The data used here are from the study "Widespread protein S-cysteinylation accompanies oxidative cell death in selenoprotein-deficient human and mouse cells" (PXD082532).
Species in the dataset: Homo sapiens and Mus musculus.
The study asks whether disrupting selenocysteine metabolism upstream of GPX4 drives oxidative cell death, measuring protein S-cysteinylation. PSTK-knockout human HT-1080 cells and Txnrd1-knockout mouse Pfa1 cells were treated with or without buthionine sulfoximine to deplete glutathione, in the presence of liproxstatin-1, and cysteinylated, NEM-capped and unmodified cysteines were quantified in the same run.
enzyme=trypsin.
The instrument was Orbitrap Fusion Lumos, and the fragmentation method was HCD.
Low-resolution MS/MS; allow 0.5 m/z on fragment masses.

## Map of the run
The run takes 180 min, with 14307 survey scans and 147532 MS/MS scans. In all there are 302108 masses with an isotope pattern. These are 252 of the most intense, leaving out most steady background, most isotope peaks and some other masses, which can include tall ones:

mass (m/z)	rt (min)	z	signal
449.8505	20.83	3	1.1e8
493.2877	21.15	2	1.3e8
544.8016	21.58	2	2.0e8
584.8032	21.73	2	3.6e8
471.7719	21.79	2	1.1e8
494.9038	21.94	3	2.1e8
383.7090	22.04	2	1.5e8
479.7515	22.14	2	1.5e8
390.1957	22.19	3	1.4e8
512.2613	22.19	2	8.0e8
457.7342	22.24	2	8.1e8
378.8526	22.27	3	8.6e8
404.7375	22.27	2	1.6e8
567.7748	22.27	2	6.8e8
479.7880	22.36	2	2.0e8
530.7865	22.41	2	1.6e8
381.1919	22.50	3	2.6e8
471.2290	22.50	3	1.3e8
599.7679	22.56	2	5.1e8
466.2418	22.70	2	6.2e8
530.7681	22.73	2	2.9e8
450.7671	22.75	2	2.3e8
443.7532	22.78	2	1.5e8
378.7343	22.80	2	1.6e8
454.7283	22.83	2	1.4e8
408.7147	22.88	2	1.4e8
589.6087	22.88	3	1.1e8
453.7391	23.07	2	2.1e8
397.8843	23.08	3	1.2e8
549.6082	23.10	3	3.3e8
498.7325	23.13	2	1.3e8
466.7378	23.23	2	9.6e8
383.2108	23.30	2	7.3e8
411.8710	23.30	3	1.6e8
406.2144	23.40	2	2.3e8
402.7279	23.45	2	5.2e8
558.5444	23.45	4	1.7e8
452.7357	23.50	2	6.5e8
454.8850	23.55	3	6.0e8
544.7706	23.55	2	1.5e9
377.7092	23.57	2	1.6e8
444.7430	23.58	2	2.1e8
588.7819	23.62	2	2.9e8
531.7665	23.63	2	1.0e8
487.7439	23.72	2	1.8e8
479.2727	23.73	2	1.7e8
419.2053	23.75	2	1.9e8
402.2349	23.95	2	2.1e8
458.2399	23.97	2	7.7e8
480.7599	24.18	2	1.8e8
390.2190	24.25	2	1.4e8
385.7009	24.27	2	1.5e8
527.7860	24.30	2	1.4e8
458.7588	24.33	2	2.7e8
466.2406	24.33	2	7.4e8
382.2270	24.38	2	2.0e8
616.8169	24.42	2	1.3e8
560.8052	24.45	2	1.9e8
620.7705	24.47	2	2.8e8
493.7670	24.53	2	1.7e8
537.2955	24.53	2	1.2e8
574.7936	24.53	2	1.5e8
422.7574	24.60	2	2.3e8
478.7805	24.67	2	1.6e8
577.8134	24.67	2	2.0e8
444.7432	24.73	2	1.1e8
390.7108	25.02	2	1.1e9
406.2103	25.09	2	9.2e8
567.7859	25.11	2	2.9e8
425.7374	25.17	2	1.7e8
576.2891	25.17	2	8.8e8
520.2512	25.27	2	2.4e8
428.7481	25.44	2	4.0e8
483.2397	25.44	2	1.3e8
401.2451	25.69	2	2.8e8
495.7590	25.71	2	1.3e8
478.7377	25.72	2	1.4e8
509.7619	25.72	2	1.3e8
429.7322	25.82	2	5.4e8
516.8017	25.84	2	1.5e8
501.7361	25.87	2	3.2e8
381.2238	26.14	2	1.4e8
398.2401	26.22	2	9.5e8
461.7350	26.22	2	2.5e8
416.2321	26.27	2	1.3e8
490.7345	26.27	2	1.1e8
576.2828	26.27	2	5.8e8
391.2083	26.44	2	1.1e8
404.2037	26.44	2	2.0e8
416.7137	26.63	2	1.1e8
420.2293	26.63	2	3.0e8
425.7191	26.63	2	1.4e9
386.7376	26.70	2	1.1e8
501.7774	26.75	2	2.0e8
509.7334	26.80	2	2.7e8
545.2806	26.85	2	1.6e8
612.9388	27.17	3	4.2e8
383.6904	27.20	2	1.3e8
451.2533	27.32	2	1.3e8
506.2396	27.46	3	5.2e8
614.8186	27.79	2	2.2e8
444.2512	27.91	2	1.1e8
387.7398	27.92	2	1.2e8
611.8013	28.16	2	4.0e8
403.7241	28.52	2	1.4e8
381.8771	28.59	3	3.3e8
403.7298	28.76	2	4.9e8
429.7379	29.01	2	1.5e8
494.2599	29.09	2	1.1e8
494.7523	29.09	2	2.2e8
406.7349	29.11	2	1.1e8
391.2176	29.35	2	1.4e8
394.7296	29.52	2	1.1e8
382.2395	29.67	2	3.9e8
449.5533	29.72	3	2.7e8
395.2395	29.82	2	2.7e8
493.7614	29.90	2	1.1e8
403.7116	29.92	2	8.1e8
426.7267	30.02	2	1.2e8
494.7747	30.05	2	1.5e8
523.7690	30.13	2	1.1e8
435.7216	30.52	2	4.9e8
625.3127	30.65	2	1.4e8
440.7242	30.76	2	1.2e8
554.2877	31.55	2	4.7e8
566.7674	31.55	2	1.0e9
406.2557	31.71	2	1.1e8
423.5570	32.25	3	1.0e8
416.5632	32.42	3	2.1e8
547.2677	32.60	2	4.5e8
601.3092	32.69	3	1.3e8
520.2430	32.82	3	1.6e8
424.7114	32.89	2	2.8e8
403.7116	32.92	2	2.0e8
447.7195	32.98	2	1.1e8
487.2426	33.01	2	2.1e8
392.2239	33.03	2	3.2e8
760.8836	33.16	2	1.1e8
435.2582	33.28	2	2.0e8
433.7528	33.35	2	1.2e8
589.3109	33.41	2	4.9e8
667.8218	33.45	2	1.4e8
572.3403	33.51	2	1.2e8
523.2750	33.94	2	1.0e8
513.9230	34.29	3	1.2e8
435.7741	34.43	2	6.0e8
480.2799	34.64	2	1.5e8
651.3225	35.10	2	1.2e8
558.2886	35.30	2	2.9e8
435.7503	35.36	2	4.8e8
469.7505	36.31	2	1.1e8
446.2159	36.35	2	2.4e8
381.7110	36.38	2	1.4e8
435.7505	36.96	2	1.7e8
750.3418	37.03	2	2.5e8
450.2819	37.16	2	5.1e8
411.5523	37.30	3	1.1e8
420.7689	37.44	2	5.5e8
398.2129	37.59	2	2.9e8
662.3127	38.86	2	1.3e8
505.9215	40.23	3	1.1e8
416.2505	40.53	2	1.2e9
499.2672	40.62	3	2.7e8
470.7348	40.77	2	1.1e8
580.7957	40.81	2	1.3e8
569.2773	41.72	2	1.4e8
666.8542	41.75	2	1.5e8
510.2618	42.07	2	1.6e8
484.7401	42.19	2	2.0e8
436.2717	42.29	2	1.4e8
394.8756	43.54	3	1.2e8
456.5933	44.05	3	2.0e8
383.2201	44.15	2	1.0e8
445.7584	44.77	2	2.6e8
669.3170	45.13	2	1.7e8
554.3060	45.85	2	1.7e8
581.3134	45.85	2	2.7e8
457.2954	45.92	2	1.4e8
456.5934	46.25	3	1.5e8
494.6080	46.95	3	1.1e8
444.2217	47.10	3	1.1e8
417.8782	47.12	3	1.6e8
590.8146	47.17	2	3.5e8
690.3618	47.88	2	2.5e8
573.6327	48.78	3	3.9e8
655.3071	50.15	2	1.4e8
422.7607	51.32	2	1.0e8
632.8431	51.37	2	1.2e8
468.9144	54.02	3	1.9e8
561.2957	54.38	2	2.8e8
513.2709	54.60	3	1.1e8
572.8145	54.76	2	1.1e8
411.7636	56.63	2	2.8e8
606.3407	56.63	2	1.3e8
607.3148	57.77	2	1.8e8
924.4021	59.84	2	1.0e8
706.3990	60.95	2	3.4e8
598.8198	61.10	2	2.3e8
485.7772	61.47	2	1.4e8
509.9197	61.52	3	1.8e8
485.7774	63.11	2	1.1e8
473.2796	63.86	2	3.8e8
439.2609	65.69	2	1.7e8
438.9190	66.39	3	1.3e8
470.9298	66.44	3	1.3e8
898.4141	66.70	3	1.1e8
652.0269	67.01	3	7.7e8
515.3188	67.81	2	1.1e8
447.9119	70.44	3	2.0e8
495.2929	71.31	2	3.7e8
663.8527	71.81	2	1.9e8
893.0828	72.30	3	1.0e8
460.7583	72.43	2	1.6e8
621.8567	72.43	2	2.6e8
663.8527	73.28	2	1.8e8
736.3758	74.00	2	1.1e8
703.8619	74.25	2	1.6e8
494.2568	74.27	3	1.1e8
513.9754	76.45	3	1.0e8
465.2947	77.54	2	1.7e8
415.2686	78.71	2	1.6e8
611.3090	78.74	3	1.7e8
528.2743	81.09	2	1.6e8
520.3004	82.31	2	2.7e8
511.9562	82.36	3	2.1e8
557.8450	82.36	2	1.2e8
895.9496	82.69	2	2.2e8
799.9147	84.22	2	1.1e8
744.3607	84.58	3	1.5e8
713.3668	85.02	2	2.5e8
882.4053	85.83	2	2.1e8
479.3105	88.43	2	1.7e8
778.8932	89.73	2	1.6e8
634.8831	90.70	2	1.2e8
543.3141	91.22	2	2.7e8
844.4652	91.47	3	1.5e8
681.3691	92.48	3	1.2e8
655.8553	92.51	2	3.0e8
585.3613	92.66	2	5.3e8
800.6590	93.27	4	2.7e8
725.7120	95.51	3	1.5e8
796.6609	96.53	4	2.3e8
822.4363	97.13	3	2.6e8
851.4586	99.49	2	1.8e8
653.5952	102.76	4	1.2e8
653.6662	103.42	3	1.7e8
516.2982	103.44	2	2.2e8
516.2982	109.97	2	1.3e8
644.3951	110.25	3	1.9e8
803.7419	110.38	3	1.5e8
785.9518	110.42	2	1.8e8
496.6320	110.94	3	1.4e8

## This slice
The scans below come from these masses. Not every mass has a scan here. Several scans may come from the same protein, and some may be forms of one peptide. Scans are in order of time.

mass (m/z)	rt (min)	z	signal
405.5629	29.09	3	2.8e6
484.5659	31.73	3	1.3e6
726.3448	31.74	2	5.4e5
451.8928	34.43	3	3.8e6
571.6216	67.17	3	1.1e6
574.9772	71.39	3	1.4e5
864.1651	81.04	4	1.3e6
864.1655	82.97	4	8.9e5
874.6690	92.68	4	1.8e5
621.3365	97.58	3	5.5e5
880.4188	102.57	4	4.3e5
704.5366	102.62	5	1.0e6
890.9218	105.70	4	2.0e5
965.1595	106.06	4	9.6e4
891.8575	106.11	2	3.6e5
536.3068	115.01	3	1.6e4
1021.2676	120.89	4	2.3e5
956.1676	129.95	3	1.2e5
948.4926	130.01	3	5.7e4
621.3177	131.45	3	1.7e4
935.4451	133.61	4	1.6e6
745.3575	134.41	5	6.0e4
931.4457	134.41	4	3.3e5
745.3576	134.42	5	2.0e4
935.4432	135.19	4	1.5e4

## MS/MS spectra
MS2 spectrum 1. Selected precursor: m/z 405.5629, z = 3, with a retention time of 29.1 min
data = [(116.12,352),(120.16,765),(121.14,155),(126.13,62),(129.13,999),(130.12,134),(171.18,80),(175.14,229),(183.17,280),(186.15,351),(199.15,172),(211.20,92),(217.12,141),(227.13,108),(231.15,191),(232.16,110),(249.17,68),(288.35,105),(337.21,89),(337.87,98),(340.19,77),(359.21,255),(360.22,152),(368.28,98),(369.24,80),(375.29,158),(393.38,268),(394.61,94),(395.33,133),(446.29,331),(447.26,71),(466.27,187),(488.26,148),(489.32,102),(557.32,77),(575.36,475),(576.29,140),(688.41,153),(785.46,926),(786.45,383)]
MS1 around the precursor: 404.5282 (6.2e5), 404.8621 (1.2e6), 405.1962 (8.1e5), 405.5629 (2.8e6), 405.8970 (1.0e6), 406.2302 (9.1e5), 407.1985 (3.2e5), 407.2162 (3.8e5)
Matches:
1. EKDGIPISSLR - near certain
Source protein: Cyclin-dependent kinase 10 (CDK10, Q15131, Homo sapiens)
Assignments: y7 = 785.46 | y5 = 575.36 | y7 isotope = 786.45 | y7^2+ = 393.38 | y1 = 175.14 | y3 = 375.29 | y5 isotope = 576.29 | y2 or y5^2+ = 288.35 | b7-H2O^2+ = 368.28 | y5-H2O = 557.32

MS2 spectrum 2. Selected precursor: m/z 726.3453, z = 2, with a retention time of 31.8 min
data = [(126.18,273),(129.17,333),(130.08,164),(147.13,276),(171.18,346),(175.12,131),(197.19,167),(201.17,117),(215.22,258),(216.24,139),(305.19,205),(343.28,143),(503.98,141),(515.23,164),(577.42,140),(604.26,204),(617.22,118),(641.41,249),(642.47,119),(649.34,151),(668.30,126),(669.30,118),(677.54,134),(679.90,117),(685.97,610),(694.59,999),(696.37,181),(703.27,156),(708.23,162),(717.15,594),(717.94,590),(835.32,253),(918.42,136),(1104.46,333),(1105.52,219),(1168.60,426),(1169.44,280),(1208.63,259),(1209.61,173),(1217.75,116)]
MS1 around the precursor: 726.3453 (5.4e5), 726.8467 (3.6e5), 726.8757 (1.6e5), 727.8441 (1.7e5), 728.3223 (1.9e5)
Matches:
1. (ac)-KLGEM(ox)WSEQSAK - very likely
Source protein: High mobility group protein B2 (HMGB2, P26583, Homo sapiens)
Assignments: precursor-H2O^2+ = 717.15 | y10 = 1168.60 | b1 = 171.18 | y1-H2O = 129.17 | y10 isotope = 1169.44 | y1 = 147.13 | y7 = 835.32 | y11^2+ = 641.41 | y3 = 305.19 | y6 = 649.34 | b5 = 617.22 | y2-NH3 = 201.17

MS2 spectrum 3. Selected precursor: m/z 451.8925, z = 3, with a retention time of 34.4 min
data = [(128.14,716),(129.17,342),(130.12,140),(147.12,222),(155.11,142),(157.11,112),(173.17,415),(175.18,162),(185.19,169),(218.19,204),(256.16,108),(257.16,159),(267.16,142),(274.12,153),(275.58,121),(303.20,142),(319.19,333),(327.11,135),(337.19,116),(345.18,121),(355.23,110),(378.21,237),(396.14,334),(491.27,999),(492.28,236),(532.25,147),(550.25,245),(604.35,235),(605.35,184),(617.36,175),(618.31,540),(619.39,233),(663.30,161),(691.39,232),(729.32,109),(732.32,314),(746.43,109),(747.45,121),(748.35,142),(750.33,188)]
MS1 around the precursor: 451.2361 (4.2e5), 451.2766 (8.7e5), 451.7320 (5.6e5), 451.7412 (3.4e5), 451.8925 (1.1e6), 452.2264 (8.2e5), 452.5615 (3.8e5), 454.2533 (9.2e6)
Matches:
1. (ac)-SEHPGLSIGDTAK - very likely
Source protein: High mobility group protein B2 (HMGB2, P26583, Homo sapiens)
Assignments: y5 = 491.27 | b3 = 396.14 | y3 = 319.19 | b7-H2O = 732.32 | b5 = 550.25 | b3-H2O = 378.21 | y5 isotope = 492.28 | y6 or b12^2+ = 604.35 | y7 = 691.39 | y1 = 147.12 | y2 = 218.19 | b7 = 750.33 | b6 = 663.30 | b5-H2O = 532.25 | b5^2+ = 275.58

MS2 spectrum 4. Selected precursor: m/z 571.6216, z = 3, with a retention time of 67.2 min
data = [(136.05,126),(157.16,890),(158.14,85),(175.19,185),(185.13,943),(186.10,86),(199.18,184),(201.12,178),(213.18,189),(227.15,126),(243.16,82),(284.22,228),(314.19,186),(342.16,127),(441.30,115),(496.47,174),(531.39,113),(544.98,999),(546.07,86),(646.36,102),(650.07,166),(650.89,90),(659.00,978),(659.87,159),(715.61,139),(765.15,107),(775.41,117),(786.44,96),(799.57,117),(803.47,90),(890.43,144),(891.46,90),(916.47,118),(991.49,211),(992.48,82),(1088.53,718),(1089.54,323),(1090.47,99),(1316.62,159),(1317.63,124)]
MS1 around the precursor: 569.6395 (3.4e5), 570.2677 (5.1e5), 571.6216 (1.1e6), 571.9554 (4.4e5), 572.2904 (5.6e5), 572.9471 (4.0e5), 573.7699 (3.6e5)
Matches:
1. AIVIC(nem)PTDEDLKDR - near certain
Source protein: Heterogeneous nuclear ribonucleoprotein U-like protein 1 (HNRNPUL1, Q9BUJ2, Homo sapiens)
Assignments: y9^2+ = 544.98 | y10^2+ = 659.00 | b2 = 185.13 | a2 or y1-H2O = 157.16 | y9 = 1088.53 | y9 isotope = 1089.54 | b3 = 284.22 | y8 = 991.49 | y1 = 175.19 | b4^2+ = 199.18 | y8^2+ = 496.47 | y10 = 1316.62 | y7 = 890.43 | y11^2+ = 715.61 | y10 isotope = 1317.63 | y6 = 775.41 | y4 = 531.39 | y12^2+ = 765.15 | y5 = 646.36 | y7 isotope = 891.46 | y8 isotope = 992.48

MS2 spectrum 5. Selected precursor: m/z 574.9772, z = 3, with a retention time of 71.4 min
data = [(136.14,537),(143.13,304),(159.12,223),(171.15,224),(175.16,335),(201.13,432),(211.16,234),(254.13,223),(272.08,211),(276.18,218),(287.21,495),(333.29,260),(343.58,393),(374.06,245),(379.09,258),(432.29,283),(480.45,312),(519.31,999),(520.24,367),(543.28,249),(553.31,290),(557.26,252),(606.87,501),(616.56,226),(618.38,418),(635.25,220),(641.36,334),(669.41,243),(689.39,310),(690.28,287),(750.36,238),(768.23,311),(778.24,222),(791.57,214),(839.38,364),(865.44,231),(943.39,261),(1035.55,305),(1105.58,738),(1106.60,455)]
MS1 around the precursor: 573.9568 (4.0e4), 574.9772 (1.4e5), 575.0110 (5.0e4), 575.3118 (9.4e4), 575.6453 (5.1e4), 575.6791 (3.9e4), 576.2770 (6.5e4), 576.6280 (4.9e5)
Matches:
1. (ac)-VSNFKPGVYAVSVTGR - very likely
Source protein: Transcription elongation factor SPT4 (SUPT4H1, P63272, Homo sapiens) (or a close relative)
Assignments: y5 = 519.31 | y11 or b10 = 1105.58 | immonium Y = 136.14 | a2 = 201.13 | y6 or b5 = 618.38 | y5 isotope = 520.24 | y1 = 175.16 | y7 = 689.39 | b10^2+ or y11^2+ = 553.31 | y4 = 432.29 | y3 = 333.29 | b2-H2O = 211.16 | y15^2+ = 791.57

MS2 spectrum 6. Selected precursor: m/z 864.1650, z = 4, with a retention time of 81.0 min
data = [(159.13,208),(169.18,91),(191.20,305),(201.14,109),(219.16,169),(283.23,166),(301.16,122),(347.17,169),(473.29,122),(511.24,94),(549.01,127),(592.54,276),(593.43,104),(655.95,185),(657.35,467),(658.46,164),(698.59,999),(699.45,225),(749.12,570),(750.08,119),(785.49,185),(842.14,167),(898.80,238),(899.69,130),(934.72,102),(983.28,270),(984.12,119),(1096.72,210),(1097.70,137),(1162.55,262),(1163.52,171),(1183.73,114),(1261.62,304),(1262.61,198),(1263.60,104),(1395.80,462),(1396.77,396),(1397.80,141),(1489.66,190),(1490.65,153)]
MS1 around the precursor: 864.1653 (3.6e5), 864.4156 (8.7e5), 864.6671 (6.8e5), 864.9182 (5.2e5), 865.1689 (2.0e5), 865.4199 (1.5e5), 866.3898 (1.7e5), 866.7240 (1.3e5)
Matches:
1. AFQYVETHGEVC(nem)PANWTPDSPTIKPSPAASK - near certain
Source protein: Thioredoxin-dependent peroxide reductase, mitochondrial (PRDX3, P30048, Homo sapiens)
Assignments: y14^2+ = 698.59 | y15^2+ = 749.12 | y7 = 657.35 | y14 = 1395.80 | y14 isotope = 1396.77 | a2 = 191.20 | b11 = 1261.62 | y12^2+ = 592.54 | y19^2+ = 983.28 | b10 = 1162.55 | y11 = 1096.72 | immonium W = 159.13 | b11 isotope = 1262.61 | b12 = 1489.66 | y8 = 785.49 | y19^3+ = 655.95 | b10 isotope = 1163.52 | b2 = 219.16 | b3 = 347.17 | y16^2+ = 842.14 | y7 isotope = 658.46 | b12 isotope = 1490.65 | y11 isotope = 1097.70 | y11^2+ = 549.01 | y5 = 473.29 | y12 = 1183.73 | b2-H2O = 201.14 | y18^2+ = 934.72

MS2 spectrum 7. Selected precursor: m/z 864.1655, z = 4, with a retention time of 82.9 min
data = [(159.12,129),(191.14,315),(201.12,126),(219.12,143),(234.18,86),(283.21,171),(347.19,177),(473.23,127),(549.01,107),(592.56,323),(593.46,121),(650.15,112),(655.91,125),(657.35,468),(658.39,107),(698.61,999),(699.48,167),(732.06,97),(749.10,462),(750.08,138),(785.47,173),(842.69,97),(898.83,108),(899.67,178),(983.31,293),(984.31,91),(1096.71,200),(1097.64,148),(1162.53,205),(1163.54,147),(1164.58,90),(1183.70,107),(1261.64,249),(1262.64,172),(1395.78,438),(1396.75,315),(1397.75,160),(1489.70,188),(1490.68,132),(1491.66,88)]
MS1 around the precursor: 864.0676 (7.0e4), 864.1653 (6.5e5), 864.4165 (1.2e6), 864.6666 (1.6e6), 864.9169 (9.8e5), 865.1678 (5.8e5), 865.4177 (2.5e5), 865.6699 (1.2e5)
The same precursor as scan 6, but 2 min later. Shared peaks include that scan's y11^2+, y12, y12^2+, y14, y14^2+, y15^2+, y19^2+ and y19^3+.
Matches:
1. AFQYVETHGEVC(nem)PANWTPDSPTIKPSPAASK - near certain
Source protein: Thioredoxin-dependent peroxide reductase, mitochondrial (PRDX3, P30048, Homo sapiens)
Assignments: y14^2+ = 698.61 | y7 = 657.35 | y15^2+ = 749.10 | y14 = 1395.78 | y12^2+ = 592.56 | a2 = 191.14 | y14 isotope = 1396.75 | y19^2+ = 983.31 | b11 = 1261.64 | b10 = 1162.53 | y11 = 1096.71 | b12 = 1489.70 | b3 = 347.19 | y8 = 785.47 | b11 isotope = 1262.64 | y11 isotope = 1097.64 | b10 isotope = 1163.54 | b2 = 219.12 | b12 isotope = 1490.68 | immonium W = 159.12 | y5 = 473.23 | b2-H2O = 201.12 | y19^3+ = 655.91 | y17^2+ = 898.83 | y11^2+ = 549.01 | y7 isotope = 658.39 | y12 = 1183.70 | y20^3+ = 732.06 | y2 = 234.18

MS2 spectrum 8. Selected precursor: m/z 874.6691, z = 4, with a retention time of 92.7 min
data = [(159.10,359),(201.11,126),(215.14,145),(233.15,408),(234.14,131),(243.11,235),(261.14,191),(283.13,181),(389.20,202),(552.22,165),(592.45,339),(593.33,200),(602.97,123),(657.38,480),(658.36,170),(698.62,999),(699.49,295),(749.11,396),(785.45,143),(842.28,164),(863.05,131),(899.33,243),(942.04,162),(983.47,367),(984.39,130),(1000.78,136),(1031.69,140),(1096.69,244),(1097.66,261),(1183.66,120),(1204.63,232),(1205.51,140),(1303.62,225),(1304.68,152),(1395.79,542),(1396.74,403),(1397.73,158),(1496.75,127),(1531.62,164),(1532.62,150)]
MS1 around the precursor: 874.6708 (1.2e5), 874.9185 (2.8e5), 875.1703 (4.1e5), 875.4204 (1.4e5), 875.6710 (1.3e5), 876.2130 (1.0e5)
Matches:
1. (ac)-AFQYVETHGEVC(nem)PANWTPDSPTIKPSPAASK - long shot
Source protein: Thioredoxin-dependent peroxide reductase, mitochondrial (PRDX3, P30048, Homo sapiens), if the peptide is right
Assignments: y14^2+ = 698.62 | y14 = 1395.79 | y7 = 657.38 | a2 = 233.15 | y14 isotope = 1396.74 | y15^2+ = 749.11 | y19^2+ = 983.47 | immonium W = 159.10 | y12^2+ = 592.45 | y11 = 1096.69 | b2-H2O = 243.11 | b10 = 1204.63 | b11 = 1303.62 | b3 = 389.20 | b2 = 261.14 | y7 isotope = 658.36 | b4 = 552.22 | y16^2+ = 842.28 | b12 = 1531.62 | b11 isotope = 1304.68 | b12 isotope = 1532.62 | y8 = 785.45 | b10 isotope = 1205.51 | b16^2+ = 1000.78 | y2 = 234.14 | y15 = 1496.75 | b10^2+ = 602.97 | y12 = 1183.66

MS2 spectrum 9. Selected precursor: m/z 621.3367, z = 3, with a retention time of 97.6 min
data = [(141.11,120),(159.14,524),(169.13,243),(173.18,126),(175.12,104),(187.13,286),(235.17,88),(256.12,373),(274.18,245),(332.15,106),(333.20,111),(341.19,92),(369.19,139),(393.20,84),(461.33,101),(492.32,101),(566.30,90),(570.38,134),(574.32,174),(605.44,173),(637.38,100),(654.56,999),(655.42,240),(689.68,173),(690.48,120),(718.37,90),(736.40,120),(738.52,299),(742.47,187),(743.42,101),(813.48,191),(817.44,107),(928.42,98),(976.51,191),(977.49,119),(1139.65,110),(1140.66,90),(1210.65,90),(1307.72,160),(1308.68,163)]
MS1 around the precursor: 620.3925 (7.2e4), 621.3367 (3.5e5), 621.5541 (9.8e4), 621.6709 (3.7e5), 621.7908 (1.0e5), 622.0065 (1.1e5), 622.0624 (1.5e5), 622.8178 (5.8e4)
Matches:
1. SVSIPAPAYYAHLVAFR - near certain
Source protein: Protein argonaute-2 (AGO2, Q9UKV8, Homo sapiens) (or a close relative)
Assignments: y11^2+ = 654.56 | a2 = 159.14 | b3-H2O = 256.12 | y13^2+ = 738.52 | b2 = 187.13 | b3 = 274.18 | b2-H2O = 169.13 | y8 = 976.51 | y7 = 813.48 | y6 = 742.47 | y5 = 605.44 | y11 isotope = 1308.68 | y11 = 1307.72 | b4-H2O = 369.19 | y9^2+ = 570.38 | y8 isotope = 977.49 | y9 = 1139.65 | y1 = 175.12 | y4 = 492.32 | y6 isotope = 743.42 | y10 = 1210.65 | y9 isotope = 1140.66 | y3 = 393.20

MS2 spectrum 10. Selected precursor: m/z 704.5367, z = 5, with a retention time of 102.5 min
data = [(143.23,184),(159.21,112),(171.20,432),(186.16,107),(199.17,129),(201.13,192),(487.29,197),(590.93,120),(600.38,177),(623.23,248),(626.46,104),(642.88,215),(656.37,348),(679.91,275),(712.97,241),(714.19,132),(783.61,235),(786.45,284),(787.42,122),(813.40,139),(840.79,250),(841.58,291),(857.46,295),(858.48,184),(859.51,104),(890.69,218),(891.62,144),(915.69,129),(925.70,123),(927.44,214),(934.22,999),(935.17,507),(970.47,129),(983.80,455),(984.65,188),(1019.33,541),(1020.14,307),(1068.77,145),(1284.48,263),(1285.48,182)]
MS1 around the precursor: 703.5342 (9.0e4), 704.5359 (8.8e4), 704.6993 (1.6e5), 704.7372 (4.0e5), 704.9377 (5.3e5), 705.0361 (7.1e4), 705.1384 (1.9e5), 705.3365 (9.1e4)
Matches:
1. ANEFHDVNC(nem)EVVAVSVDSHFSHLAWINTPR - near certain
Source protein: Thioredoxin-dependent peroxide reductase, mitochondrial (PRDX3, P30048, Homo sapiens)
Assignments: y16^2+ = 934.22 | y18^2+ = 1019.33 | y17^2+ = 983.80 | y17^3+ = 656.37 | y7 = 857.46 | y6 = 786.45 | y18^3+ = 679.91 | b10 = 1284.48 | y16^3+ = 623.23 | y19^3+ = 712.97 | y13^2+ = 783.61 | y15^2+ = 890.69 | b10^2+ = 642.88 | b8 = 927.44 | y4 = 487.29 | y7 isotope = 858.48 | b10 isotope = 1285.48 | y5 = 600.38 | y19^2+ = 1068.77 | b7 = 813.40 | y8 = 970.47 | y6 isotope = 787.42 | immonium W = 159.21 | b2 = 186.16

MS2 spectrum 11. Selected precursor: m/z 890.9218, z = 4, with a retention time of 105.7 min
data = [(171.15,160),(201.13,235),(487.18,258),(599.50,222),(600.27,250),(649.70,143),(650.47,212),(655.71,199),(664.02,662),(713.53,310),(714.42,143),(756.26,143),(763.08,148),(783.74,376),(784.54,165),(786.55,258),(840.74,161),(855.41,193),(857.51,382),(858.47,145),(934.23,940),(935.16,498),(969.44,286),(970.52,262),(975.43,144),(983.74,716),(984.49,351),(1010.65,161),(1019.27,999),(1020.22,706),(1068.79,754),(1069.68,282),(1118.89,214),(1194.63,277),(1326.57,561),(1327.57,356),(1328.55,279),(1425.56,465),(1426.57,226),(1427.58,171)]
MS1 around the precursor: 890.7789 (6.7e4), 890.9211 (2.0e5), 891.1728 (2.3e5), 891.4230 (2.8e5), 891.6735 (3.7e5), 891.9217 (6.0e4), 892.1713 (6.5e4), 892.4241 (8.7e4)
Matches: no peptide assigned

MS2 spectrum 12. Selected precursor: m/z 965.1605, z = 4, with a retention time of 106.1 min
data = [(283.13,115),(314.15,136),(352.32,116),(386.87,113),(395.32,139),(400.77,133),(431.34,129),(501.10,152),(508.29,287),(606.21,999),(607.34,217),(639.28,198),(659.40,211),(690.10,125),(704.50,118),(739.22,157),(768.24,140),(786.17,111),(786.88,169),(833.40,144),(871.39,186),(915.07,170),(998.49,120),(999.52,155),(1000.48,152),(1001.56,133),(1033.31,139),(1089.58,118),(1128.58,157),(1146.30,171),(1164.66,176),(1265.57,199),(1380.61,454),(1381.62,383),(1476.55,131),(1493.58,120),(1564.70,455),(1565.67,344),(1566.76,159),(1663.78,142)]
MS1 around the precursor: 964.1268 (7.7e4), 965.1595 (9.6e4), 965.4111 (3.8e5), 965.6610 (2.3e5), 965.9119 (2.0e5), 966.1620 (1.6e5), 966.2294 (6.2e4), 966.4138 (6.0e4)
Matches:
1. GRS(ph)PQPPAEEDEDDFDDTLVAIDTYNC(nem)DLHFK - very likely
Source protein: Heterogeneous nuclear ribonucleoprotein U-like protein 1 (HNRNPUL1, Q9BUJ2, Homo sapiens)
Assignments: b5 = 606.21 | y12 = 1564.70 | y10 = 1380.61 | y10 isotope = 1381.62 | y12 isotope = 1565.67 | b5-H3PO4 = 508.29 | b5 isotope = 607.34 | y5 = 659.40 | y9 = 1265.57 | b8 = 871.39 | y8 = 1164.66 | b9^2+ or y7^2+ = 501.10 | y13 = 1663.78 | b7^2+ = 400.77 | y3 = 431.34 | y11 = 1493.58 | b6^2+ = 352.32 | b3-H3PO4 = 283.13

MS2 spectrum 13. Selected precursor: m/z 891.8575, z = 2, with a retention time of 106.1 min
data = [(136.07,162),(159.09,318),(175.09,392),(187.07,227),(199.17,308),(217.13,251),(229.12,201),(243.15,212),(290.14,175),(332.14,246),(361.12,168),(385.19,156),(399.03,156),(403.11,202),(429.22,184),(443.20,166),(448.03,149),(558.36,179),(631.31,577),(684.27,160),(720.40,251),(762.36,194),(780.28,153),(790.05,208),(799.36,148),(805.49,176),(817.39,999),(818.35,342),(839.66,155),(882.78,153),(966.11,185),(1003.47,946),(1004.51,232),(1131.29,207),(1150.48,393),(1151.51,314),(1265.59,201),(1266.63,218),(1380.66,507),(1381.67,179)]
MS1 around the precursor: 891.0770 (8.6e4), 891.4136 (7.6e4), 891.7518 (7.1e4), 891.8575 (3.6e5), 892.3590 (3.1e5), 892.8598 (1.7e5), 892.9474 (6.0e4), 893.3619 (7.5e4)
Matches:
1. GESEDDFWWC(nem)IDR - near certain
Source protein: S-adenosylhomocysteine hydrolase-like protein 1 (AHCYL1, O43865, Homo sapiens) (or a close relative)
Assignments: y5 = 817.39 | y6 = 1003.47 | y4 = 631.31 | y9 = 1380.66 | y7 = 1150.48 | y1 = 175.09 | y5 isotope = 818.35 | y7 isotope = 1151.51 | y6 isotope = 1004.51 | b2 = 187.07 | y11-H2O^2+ = 790.05 | b4 or y3 = 403.11 | y8 = 1265.59 | b7-H2O = 762.36 | y9 isotope = 1381.67 | y2 = 290.14 | b4-H2O or y3-H2O = 385.19 | precursor-H2O^2+ = 882.78 | b7 = 780.28

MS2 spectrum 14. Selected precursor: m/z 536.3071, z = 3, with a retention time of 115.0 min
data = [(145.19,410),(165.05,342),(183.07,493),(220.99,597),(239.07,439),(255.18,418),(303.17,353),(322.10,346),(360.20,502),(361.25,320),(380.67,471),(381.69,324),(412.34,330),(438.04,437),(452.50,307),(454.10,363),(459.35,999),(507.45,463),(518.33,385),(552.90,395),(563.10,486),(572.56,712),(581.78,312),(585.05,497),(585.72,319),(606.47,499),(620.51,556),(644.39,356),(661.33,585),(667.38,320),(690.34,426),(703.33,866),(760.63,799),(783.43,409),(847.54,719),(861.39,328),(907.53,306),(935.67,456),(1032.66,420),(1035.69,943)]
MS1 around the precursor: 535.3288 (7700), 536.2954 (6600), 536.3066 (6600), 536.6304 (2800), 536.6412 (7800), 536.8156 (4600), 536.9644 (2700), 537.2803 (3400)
Matches:
1. (+26)-VGLIHDVFQLVGAGR - toss-up
Source protein: Endoplasmic reticulum aminopeptidase 2 (ERAP2, Q6P179, Homo sapiens), if the peptide is right
Assignments: y5 = 459.35 | b9 = 1035.69 | b7 = 760.63 | y8 = 847.54 | y6 = 572.56 | b6 = 661.33 | y4 = 360.20 | b2 = 183.07 | b7^2+ = 380.67 | b9^2+ = 518.33 | y3 = 303.17 | b8 = 907.53

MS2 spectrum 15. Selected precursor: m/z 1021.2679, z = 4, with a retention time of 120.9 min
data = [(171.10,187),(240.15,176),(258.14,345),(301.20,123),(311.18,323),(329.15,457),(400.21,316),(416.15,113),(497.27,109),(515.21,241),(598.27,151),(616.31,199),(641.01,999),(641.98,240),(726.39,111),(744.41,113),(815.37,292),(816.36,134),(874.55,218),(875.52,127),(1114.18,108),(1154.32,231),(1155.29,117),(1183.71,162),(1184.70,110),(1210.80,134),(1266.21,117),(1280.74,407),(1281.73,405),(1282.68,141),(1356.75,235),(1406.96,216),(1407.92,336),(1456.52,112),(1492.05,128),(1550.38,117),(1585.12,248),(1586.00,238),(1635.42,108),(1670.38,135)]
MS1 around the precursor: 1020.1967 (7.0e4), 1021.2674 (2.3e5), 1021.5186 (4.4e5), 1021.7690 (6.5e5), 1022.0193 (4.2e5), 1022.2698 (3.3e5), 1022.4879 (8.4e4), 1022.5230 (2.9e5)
Matches:
1. (+26)-SGSAADTQAVADAVTYQLGFHSIELNEPPLVHTAASLFK - toss-up
Source protein: Proteasome subunit beta type-6 (PSMB6, P28072, Homo sapiens), if the peptide is right
Assignments: y12^2+ = 641.01 | b4 = 329.15 | y12 = 1280.74 | y12 isotope = 1281.73 | b3 = 258.14 | b4-H2O = 311.18 | b5 = 400.21 | b9 = 815.37 | y29^2+ = 1585.12 | b6 = 515.21 | y21^2+ = 1154.32 | y8 = 874.55 | y25^2+ = 1406.96 | b7 = 616.31 | b2 = 171.10 | b3-H2O = 240.15 | y11 = 1183.71 | b7-H2O = 598.27 | b9 isotope = 816.36 | y22^2+ = 1210.80 | y27^2+ = 1492.05 | y8 isotope = 875.52 | a4 = 301.20 | b8 = 744.41 | y26^2+ = 1456.52 | b8-H2O = 726.39 | y11 isotope = 1184.70 | b6-H2O = 497.27

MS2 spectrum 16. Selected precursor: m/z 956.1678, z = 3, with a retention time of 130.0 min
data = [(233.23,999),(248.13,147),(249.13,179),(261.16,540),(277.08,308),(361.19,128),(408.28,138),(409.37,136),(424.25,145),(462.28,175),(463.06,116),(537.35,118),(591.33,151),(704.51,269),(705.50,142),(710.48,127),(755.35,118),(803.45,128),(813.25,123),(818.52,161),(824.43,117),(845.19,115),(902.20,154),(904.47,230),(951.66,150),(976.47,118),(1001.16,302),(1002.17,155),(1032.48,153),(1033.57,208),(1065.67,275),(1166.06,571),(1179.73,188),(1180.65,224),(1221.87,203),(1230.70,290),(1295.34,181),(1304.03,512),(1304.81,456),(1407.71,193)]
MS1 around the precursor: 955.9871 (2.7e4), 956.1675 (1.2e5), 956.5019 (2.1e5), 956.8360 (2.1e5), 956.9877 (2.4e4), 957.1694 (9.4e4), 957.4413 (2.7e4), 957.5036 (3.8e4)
Matches:
1. LFFESLEAQGSHLDIFQTVLETITK - near certain
Source protein: Endoplasmic reticulum aminopeptidase 2 (ERAP2, Q6P179, Homo sapiens)
Assignments: a2 = 233.23 | y21^2+ = 1166.06 | b2 = 261.16 | y23^2+ = 1304.03 | y18^2+ = 1001.16 | y19^2+ or b9 = 1065.67 | y6 or y12^2+ = 704.51 | y8 = 904.47 | y12 = 1407.71 | y10 = 1179.73 | y4 = 462.28 | y9 or b18^2+ = 1032.48 | y5 = 591.33 | y2 = 248.13 | b3 = 408.28 | y7 = 803.45 | y3 = 361.19 | b4 = 537.35

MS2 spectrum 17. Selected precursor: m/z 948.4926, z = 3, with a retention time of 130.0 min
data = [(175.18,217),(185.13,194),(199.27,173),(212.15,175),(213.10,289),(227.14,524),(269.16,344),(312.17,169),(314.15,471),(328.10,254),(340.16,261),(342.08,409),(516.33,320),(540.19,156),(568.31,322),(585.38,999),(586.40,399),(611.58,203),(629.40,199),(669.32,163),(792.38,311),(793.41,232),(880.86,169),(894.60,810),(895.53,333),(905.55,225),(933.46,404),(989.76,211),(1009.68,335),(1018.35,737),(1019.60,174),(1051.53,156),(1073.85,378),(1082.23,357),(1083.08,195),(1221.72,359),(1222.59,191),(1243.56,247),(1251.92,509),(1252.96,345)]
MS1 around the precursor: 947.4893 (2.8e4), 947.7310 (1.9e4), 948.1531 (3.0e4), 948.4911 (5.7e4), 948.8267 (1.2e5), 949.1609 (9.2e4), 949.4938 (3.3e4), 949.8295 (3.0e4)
Matches:
1. C(nem)LPEIQGIFDRDPDTLLYLLQQK - very likely
Source protein: Nuclear receptor-binding factor 2 (NRBF2, Q96F24, Homo sapiens)
Assignments: y17^2+ = 1018.35 | y21^2+ = 1251.92 | a2 = 314.15 | b2 = 342.08 | y15^2+ = 933.46 | y18^2+ = 1082.23 | b4 = 568.31 | y4 = 516.33 | y6 = 792.38 | y7 = 905.55 | y16^2+ = 989.76 | y5 = 629.40 | a4 = 540.19

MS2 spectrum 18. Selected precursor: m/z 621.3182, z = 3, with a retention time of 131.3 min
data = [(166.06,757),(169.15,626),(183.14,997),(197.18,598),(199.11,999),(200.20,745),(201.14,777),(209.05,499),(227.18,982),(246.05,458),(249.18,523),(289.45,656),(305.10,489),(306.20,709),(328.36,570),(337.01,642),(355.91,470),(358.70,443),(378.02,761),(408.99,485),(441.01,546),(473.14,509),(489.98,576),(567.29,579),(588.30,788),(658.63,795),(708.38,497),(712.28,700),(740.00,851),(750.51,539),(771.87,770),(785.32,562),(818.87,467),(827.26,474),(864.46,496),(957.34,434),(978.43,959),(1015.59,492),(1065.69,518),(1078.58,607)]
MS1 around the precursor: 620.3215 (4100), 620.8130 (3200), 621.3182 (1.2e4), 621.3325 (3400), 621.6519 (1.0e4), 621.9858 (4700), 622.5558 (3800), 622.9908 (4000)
Matches:
1. AQPVIEFVC(nem)EVLDFK - very likely
Source protein: Protein argonaute-2 (AGO2, Q9UKV8, Homo sapiens)
Assignments: y7 = 978.43 | y7^2+ = 489.98 | b7 or b13^2+ = 785.32 | y6 = 750.51 | y3 = 408.99

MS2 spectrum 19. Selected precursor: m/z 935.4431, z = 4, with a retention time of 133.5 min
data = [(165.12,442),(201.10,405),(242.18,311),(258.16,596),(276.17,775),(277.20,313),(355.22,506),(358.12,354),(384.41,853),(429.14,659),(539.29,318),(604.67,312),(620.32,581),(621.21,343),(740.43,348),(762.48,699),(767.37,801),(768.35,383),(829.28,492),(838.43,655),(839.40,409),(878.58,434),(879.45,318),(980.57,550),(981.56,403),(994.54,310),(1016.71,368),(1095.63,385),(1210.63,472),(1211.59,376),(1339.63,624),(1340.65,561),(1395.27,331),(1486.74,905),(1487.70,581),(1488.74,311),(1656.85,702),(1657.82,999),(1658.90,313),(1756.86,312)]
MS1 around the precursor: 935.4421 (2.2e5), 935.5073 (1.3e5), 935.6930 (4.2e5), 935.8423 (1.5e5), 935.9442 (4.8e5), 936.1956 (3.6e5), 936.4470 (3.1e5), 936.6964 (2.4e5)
Matches:
1. FQSSAVM(ox)ALQEAC(nem)EAYLVGLFEDTNLC(nem)AIHAK - likely
2. FQSSAVMALQEAC(nem)ESYLVGLFEDTNLC(nem)AIHAK - long shot
Different peptides fit this precursor.
Source protein: Histone H3.1 (H3C1, P68431, Homo sapiens), if the peptide is right
Assignments, taking the likeliest candidate: y6^2+ or b7^2+ = 384.41 | b7 or y6 = 767.37 | b2 = 276.17 | y14 = 1656.85 | b8 = 838.43 | y11 = 1339.63 | b2-H2O = 258.16 | b6 = 620.32 | y11 isotope = 1340.65 | y3 = 355.22 | y10 = 1210.63 | y15^2+ = 878.58 | b8 isotope = 839.40 | y9 = 1095.63 | y10 isotope = 1211.59 | y17^2+ = 1016.71 | y5 = 539.29 | y8 = 994.54

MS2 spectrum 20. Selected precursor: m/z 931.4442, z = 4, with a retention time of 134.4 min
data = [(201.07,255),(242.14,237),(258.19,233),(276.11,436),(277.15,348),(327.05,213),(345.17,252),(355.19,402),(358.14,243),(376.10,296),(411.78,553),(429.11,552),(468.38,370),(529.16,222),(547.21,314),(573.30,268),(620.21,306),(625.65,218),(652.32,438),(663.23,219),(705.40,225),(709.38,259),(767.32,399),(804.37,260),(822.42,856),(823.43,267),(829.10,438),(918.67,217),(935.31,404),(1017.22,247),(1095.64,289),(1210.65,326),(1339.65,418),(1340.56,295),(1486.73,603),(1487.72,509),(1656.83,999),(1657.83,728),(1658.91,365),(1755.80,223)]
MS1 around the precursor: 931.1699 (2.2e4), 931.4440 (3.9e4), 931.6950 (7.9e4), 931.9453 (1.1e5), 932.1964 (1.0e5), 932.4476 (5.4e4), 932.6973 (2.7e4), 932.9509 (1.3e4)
Matches:
1. FQSSAVMALQEAC(nem)EAYLVGLFEDTNLC(nem)AIHAK - very likely
Source protein: Histone H3.1 (H3C1, P68431, Homo sapiens)
Assignments: y14 = 1656.83 | b8 = 822.42 | y14 isotope = 1657.83 | y12 = 1486.73 | b8^2+ = 411.78 | y12 isotope = 1487.72 | y14^2+ = 829.10 | b2 = 276.11 | y11 = 1339.65 | y16^2+ = 935.31 | y3 = 355.19 | y6 = 767.32 | y4 = 468.38 | y10 = 1210.65 | b6 = 620.21 | b7^2+ = 376.10 | y11 isotope = 1340.56 | y9 = 1095.64 | b8 isotope = 823.43 | b8-H2O = 804.37 | y2-NH3 = 201.07 | b3-H2O = 345.17 | b2-H2O = 258.19 | y15 = 1755.80

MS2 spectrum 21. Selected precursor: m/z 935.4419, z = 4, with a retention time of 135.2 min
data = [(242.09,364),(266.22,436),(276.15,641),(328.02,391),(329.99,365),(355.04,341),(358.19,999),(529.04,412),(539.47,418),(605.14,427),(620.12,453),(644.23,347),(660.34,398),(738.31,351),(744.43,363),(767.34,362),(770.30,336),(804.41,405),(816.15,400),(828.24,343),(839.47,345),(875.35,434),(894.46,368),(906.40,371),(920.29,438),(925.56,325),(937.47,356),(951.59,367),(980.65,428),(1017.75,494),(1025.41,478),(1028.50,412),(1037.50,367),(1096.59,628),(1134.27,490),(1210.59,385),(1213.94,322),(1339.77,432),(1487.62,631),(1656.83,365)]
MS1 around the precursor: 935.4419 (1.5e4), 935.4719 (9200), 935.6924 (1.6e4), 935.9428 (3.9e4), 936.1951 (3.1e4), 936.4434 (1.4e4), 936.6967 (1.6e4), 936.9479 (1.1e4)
Matches:
1. FQSSAVMALQEAC(nem)ESYLVGLFEDTNLC(nem)AIHAK - likely
2. FQSSAVM(ox)ALQEAC(nem)EAYLVGLFEDTNLC(nem)AIHAK - long shot
Different peptides fit this precursor.
Source protein: Histone H3 (H3f4, A0A8I4SYN6, Mus musculus), if the peptide is right
Assignments, taking the likeliest candidate: b2 = 276.15 | y11 = 1339.77 | y5 = 539.47 | b8-H2O = 804.41 | y10 = 1210.59 | y14 = 1656.83 | y6 = 767.34 | y3 = 355.04

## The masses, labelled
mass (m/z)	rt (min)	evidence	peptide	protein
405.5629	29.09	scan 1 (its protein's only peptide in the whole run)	EKDGIPISSLR	CDK10 (rests on one peptide)
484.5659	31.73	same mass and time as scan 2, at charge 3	(ac)-KLGEM(ox)WSEQSAK	HMGB2
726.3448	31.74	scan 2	(ac)-KLGEM(ox)WSEQSAK	HMGB2
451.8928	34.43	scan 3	(ac)-SEHPGLSIGDTAK	HMGB2
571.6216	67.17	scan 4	AIVIC(nem)PTDEDLKDR	HNRNPUL1
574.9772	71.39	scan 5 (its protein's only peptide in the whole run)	(ac)-VSNFKPGVYAVSVTGR	SUPT4H1 (or a close relative) (rests on one peptide)
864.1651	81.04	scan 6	AFQYVETHGEVC(nem)PANWTPDSPTIKPSPAASK	PRDX3
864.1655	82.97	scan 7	AFQYVETHGEVC(nem)PANWTPDSPTIKPSPAASK	PRDX3
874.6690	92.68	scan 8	(ac)-AFQYVETHGEVC(nem)PANWTPDSPTIKPSPAASK (only a guess)	PRDX3, if the peptide is right
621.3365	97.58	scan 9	SVSIPAPAYYAHLVAFR	AGO2 (or a close relative)
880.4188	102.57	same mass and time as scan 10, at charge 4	ANEFHDVNC(nem)EVVAVSVDSHFSHLAWINTPR	PRDX3
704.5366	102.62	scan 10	ANEFHDVNC(nem)EVVAVSVDSHFSHLAWINTPR	PRDX3
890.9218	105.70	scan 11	unassigned	-
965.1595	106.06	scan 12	GRS(ph)PQPPAEEDEDDFDDTLVAIDTYNC(nem)DLHFK	HNRNPUL1
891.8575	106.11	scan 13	GESEDDFWWC(nem)IDR	AHCYL1 (or a close relative)
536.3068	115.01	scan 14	(+26)-VGLIHDVFQLVGAGR (uncertain)	ERAP2, if the peptide is right
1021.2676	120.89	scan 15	(+26)-SGSAADTQAVADAVTYQLGFHSIELNEPPLVHTAASLFK (only a guess)	PSMB6, if the peptide is right
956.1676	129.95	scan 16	LFFESLEAQGSHLDIFQTVLETITK	ERAP2
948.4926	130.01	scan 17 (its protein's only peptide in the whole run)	C(nem)LPEIQGIFDRDPDTLLYLLQQK	NRBF2 (rests on one peptide)
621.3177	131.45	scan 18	AQPVIEFVC(nem)EVLDFK	AGO2
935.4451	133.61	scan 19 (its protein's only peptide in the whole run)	FQSSAVM(ox)ALQEAC(nem)EAYLVGLFEDTNLC(nem)AIHAK (uncertain)	H3C1, if the peptide is right (rests on one peptide)
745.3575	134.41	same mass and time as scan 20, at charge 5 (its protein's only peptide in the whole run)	FQSSAVMALQEAC(nem)EAYLVGLFEDTNLC(nem)AIHAK	H3C1 (rests on one peptide)
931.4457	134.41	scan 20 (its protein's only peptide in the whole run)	FQSSAVMALQEAC(nem)EAYLVGLFEDTNLC(nem)AIHAK	H3C1 (rests on one peptide)
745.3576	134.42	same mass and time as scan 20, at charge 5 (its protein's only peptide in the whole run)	FQSSAVMALQEAC(nem)EAYLVGLFEDTNLC(nem)AIHAK	H3C1 (rests on one peptide)
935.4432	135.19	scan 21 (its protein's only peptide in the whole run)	FQSSAVMALQEAC(nem)ESYLVGLFEDTNLC(nem)AIHAK (uncertain)	H3f4, if the peptide is right (rests on one peptide)

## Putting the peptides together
- Scans 2 and 3: 2 peptides of High mobility group protein B2 (HMGB2, P26583, Homo sapiens). These scans cover residues 115-139 of its 209 residues.
- Scans 4 and 12: 2 peptides of Heterogeneous nuclear ribonucleoprotein U-like protein 1 (HNRNPUL1, Q9BUJ2, Homo sapiens). These scans cover residues 192-223 and 528-541 of its 856 residues.
- Scans 6, 7 and 10: 2 peptides of Thioredoxin-dependent peroxide reductase, mitochondrial (PRDX3, P30048, Homo sapiens). These scans cover residues 119-148 and 218-248 of its 256 residues. Scan 8 may belong here too.
- Scans 9 and 18: 2 peptides of Protein argonaute-2 (AGO2, Q9UKV8, Homo sapiens). These scans cover residues 227-241 and 796-812 of its 859 residues. 1 of the peptides could also come from a close relative.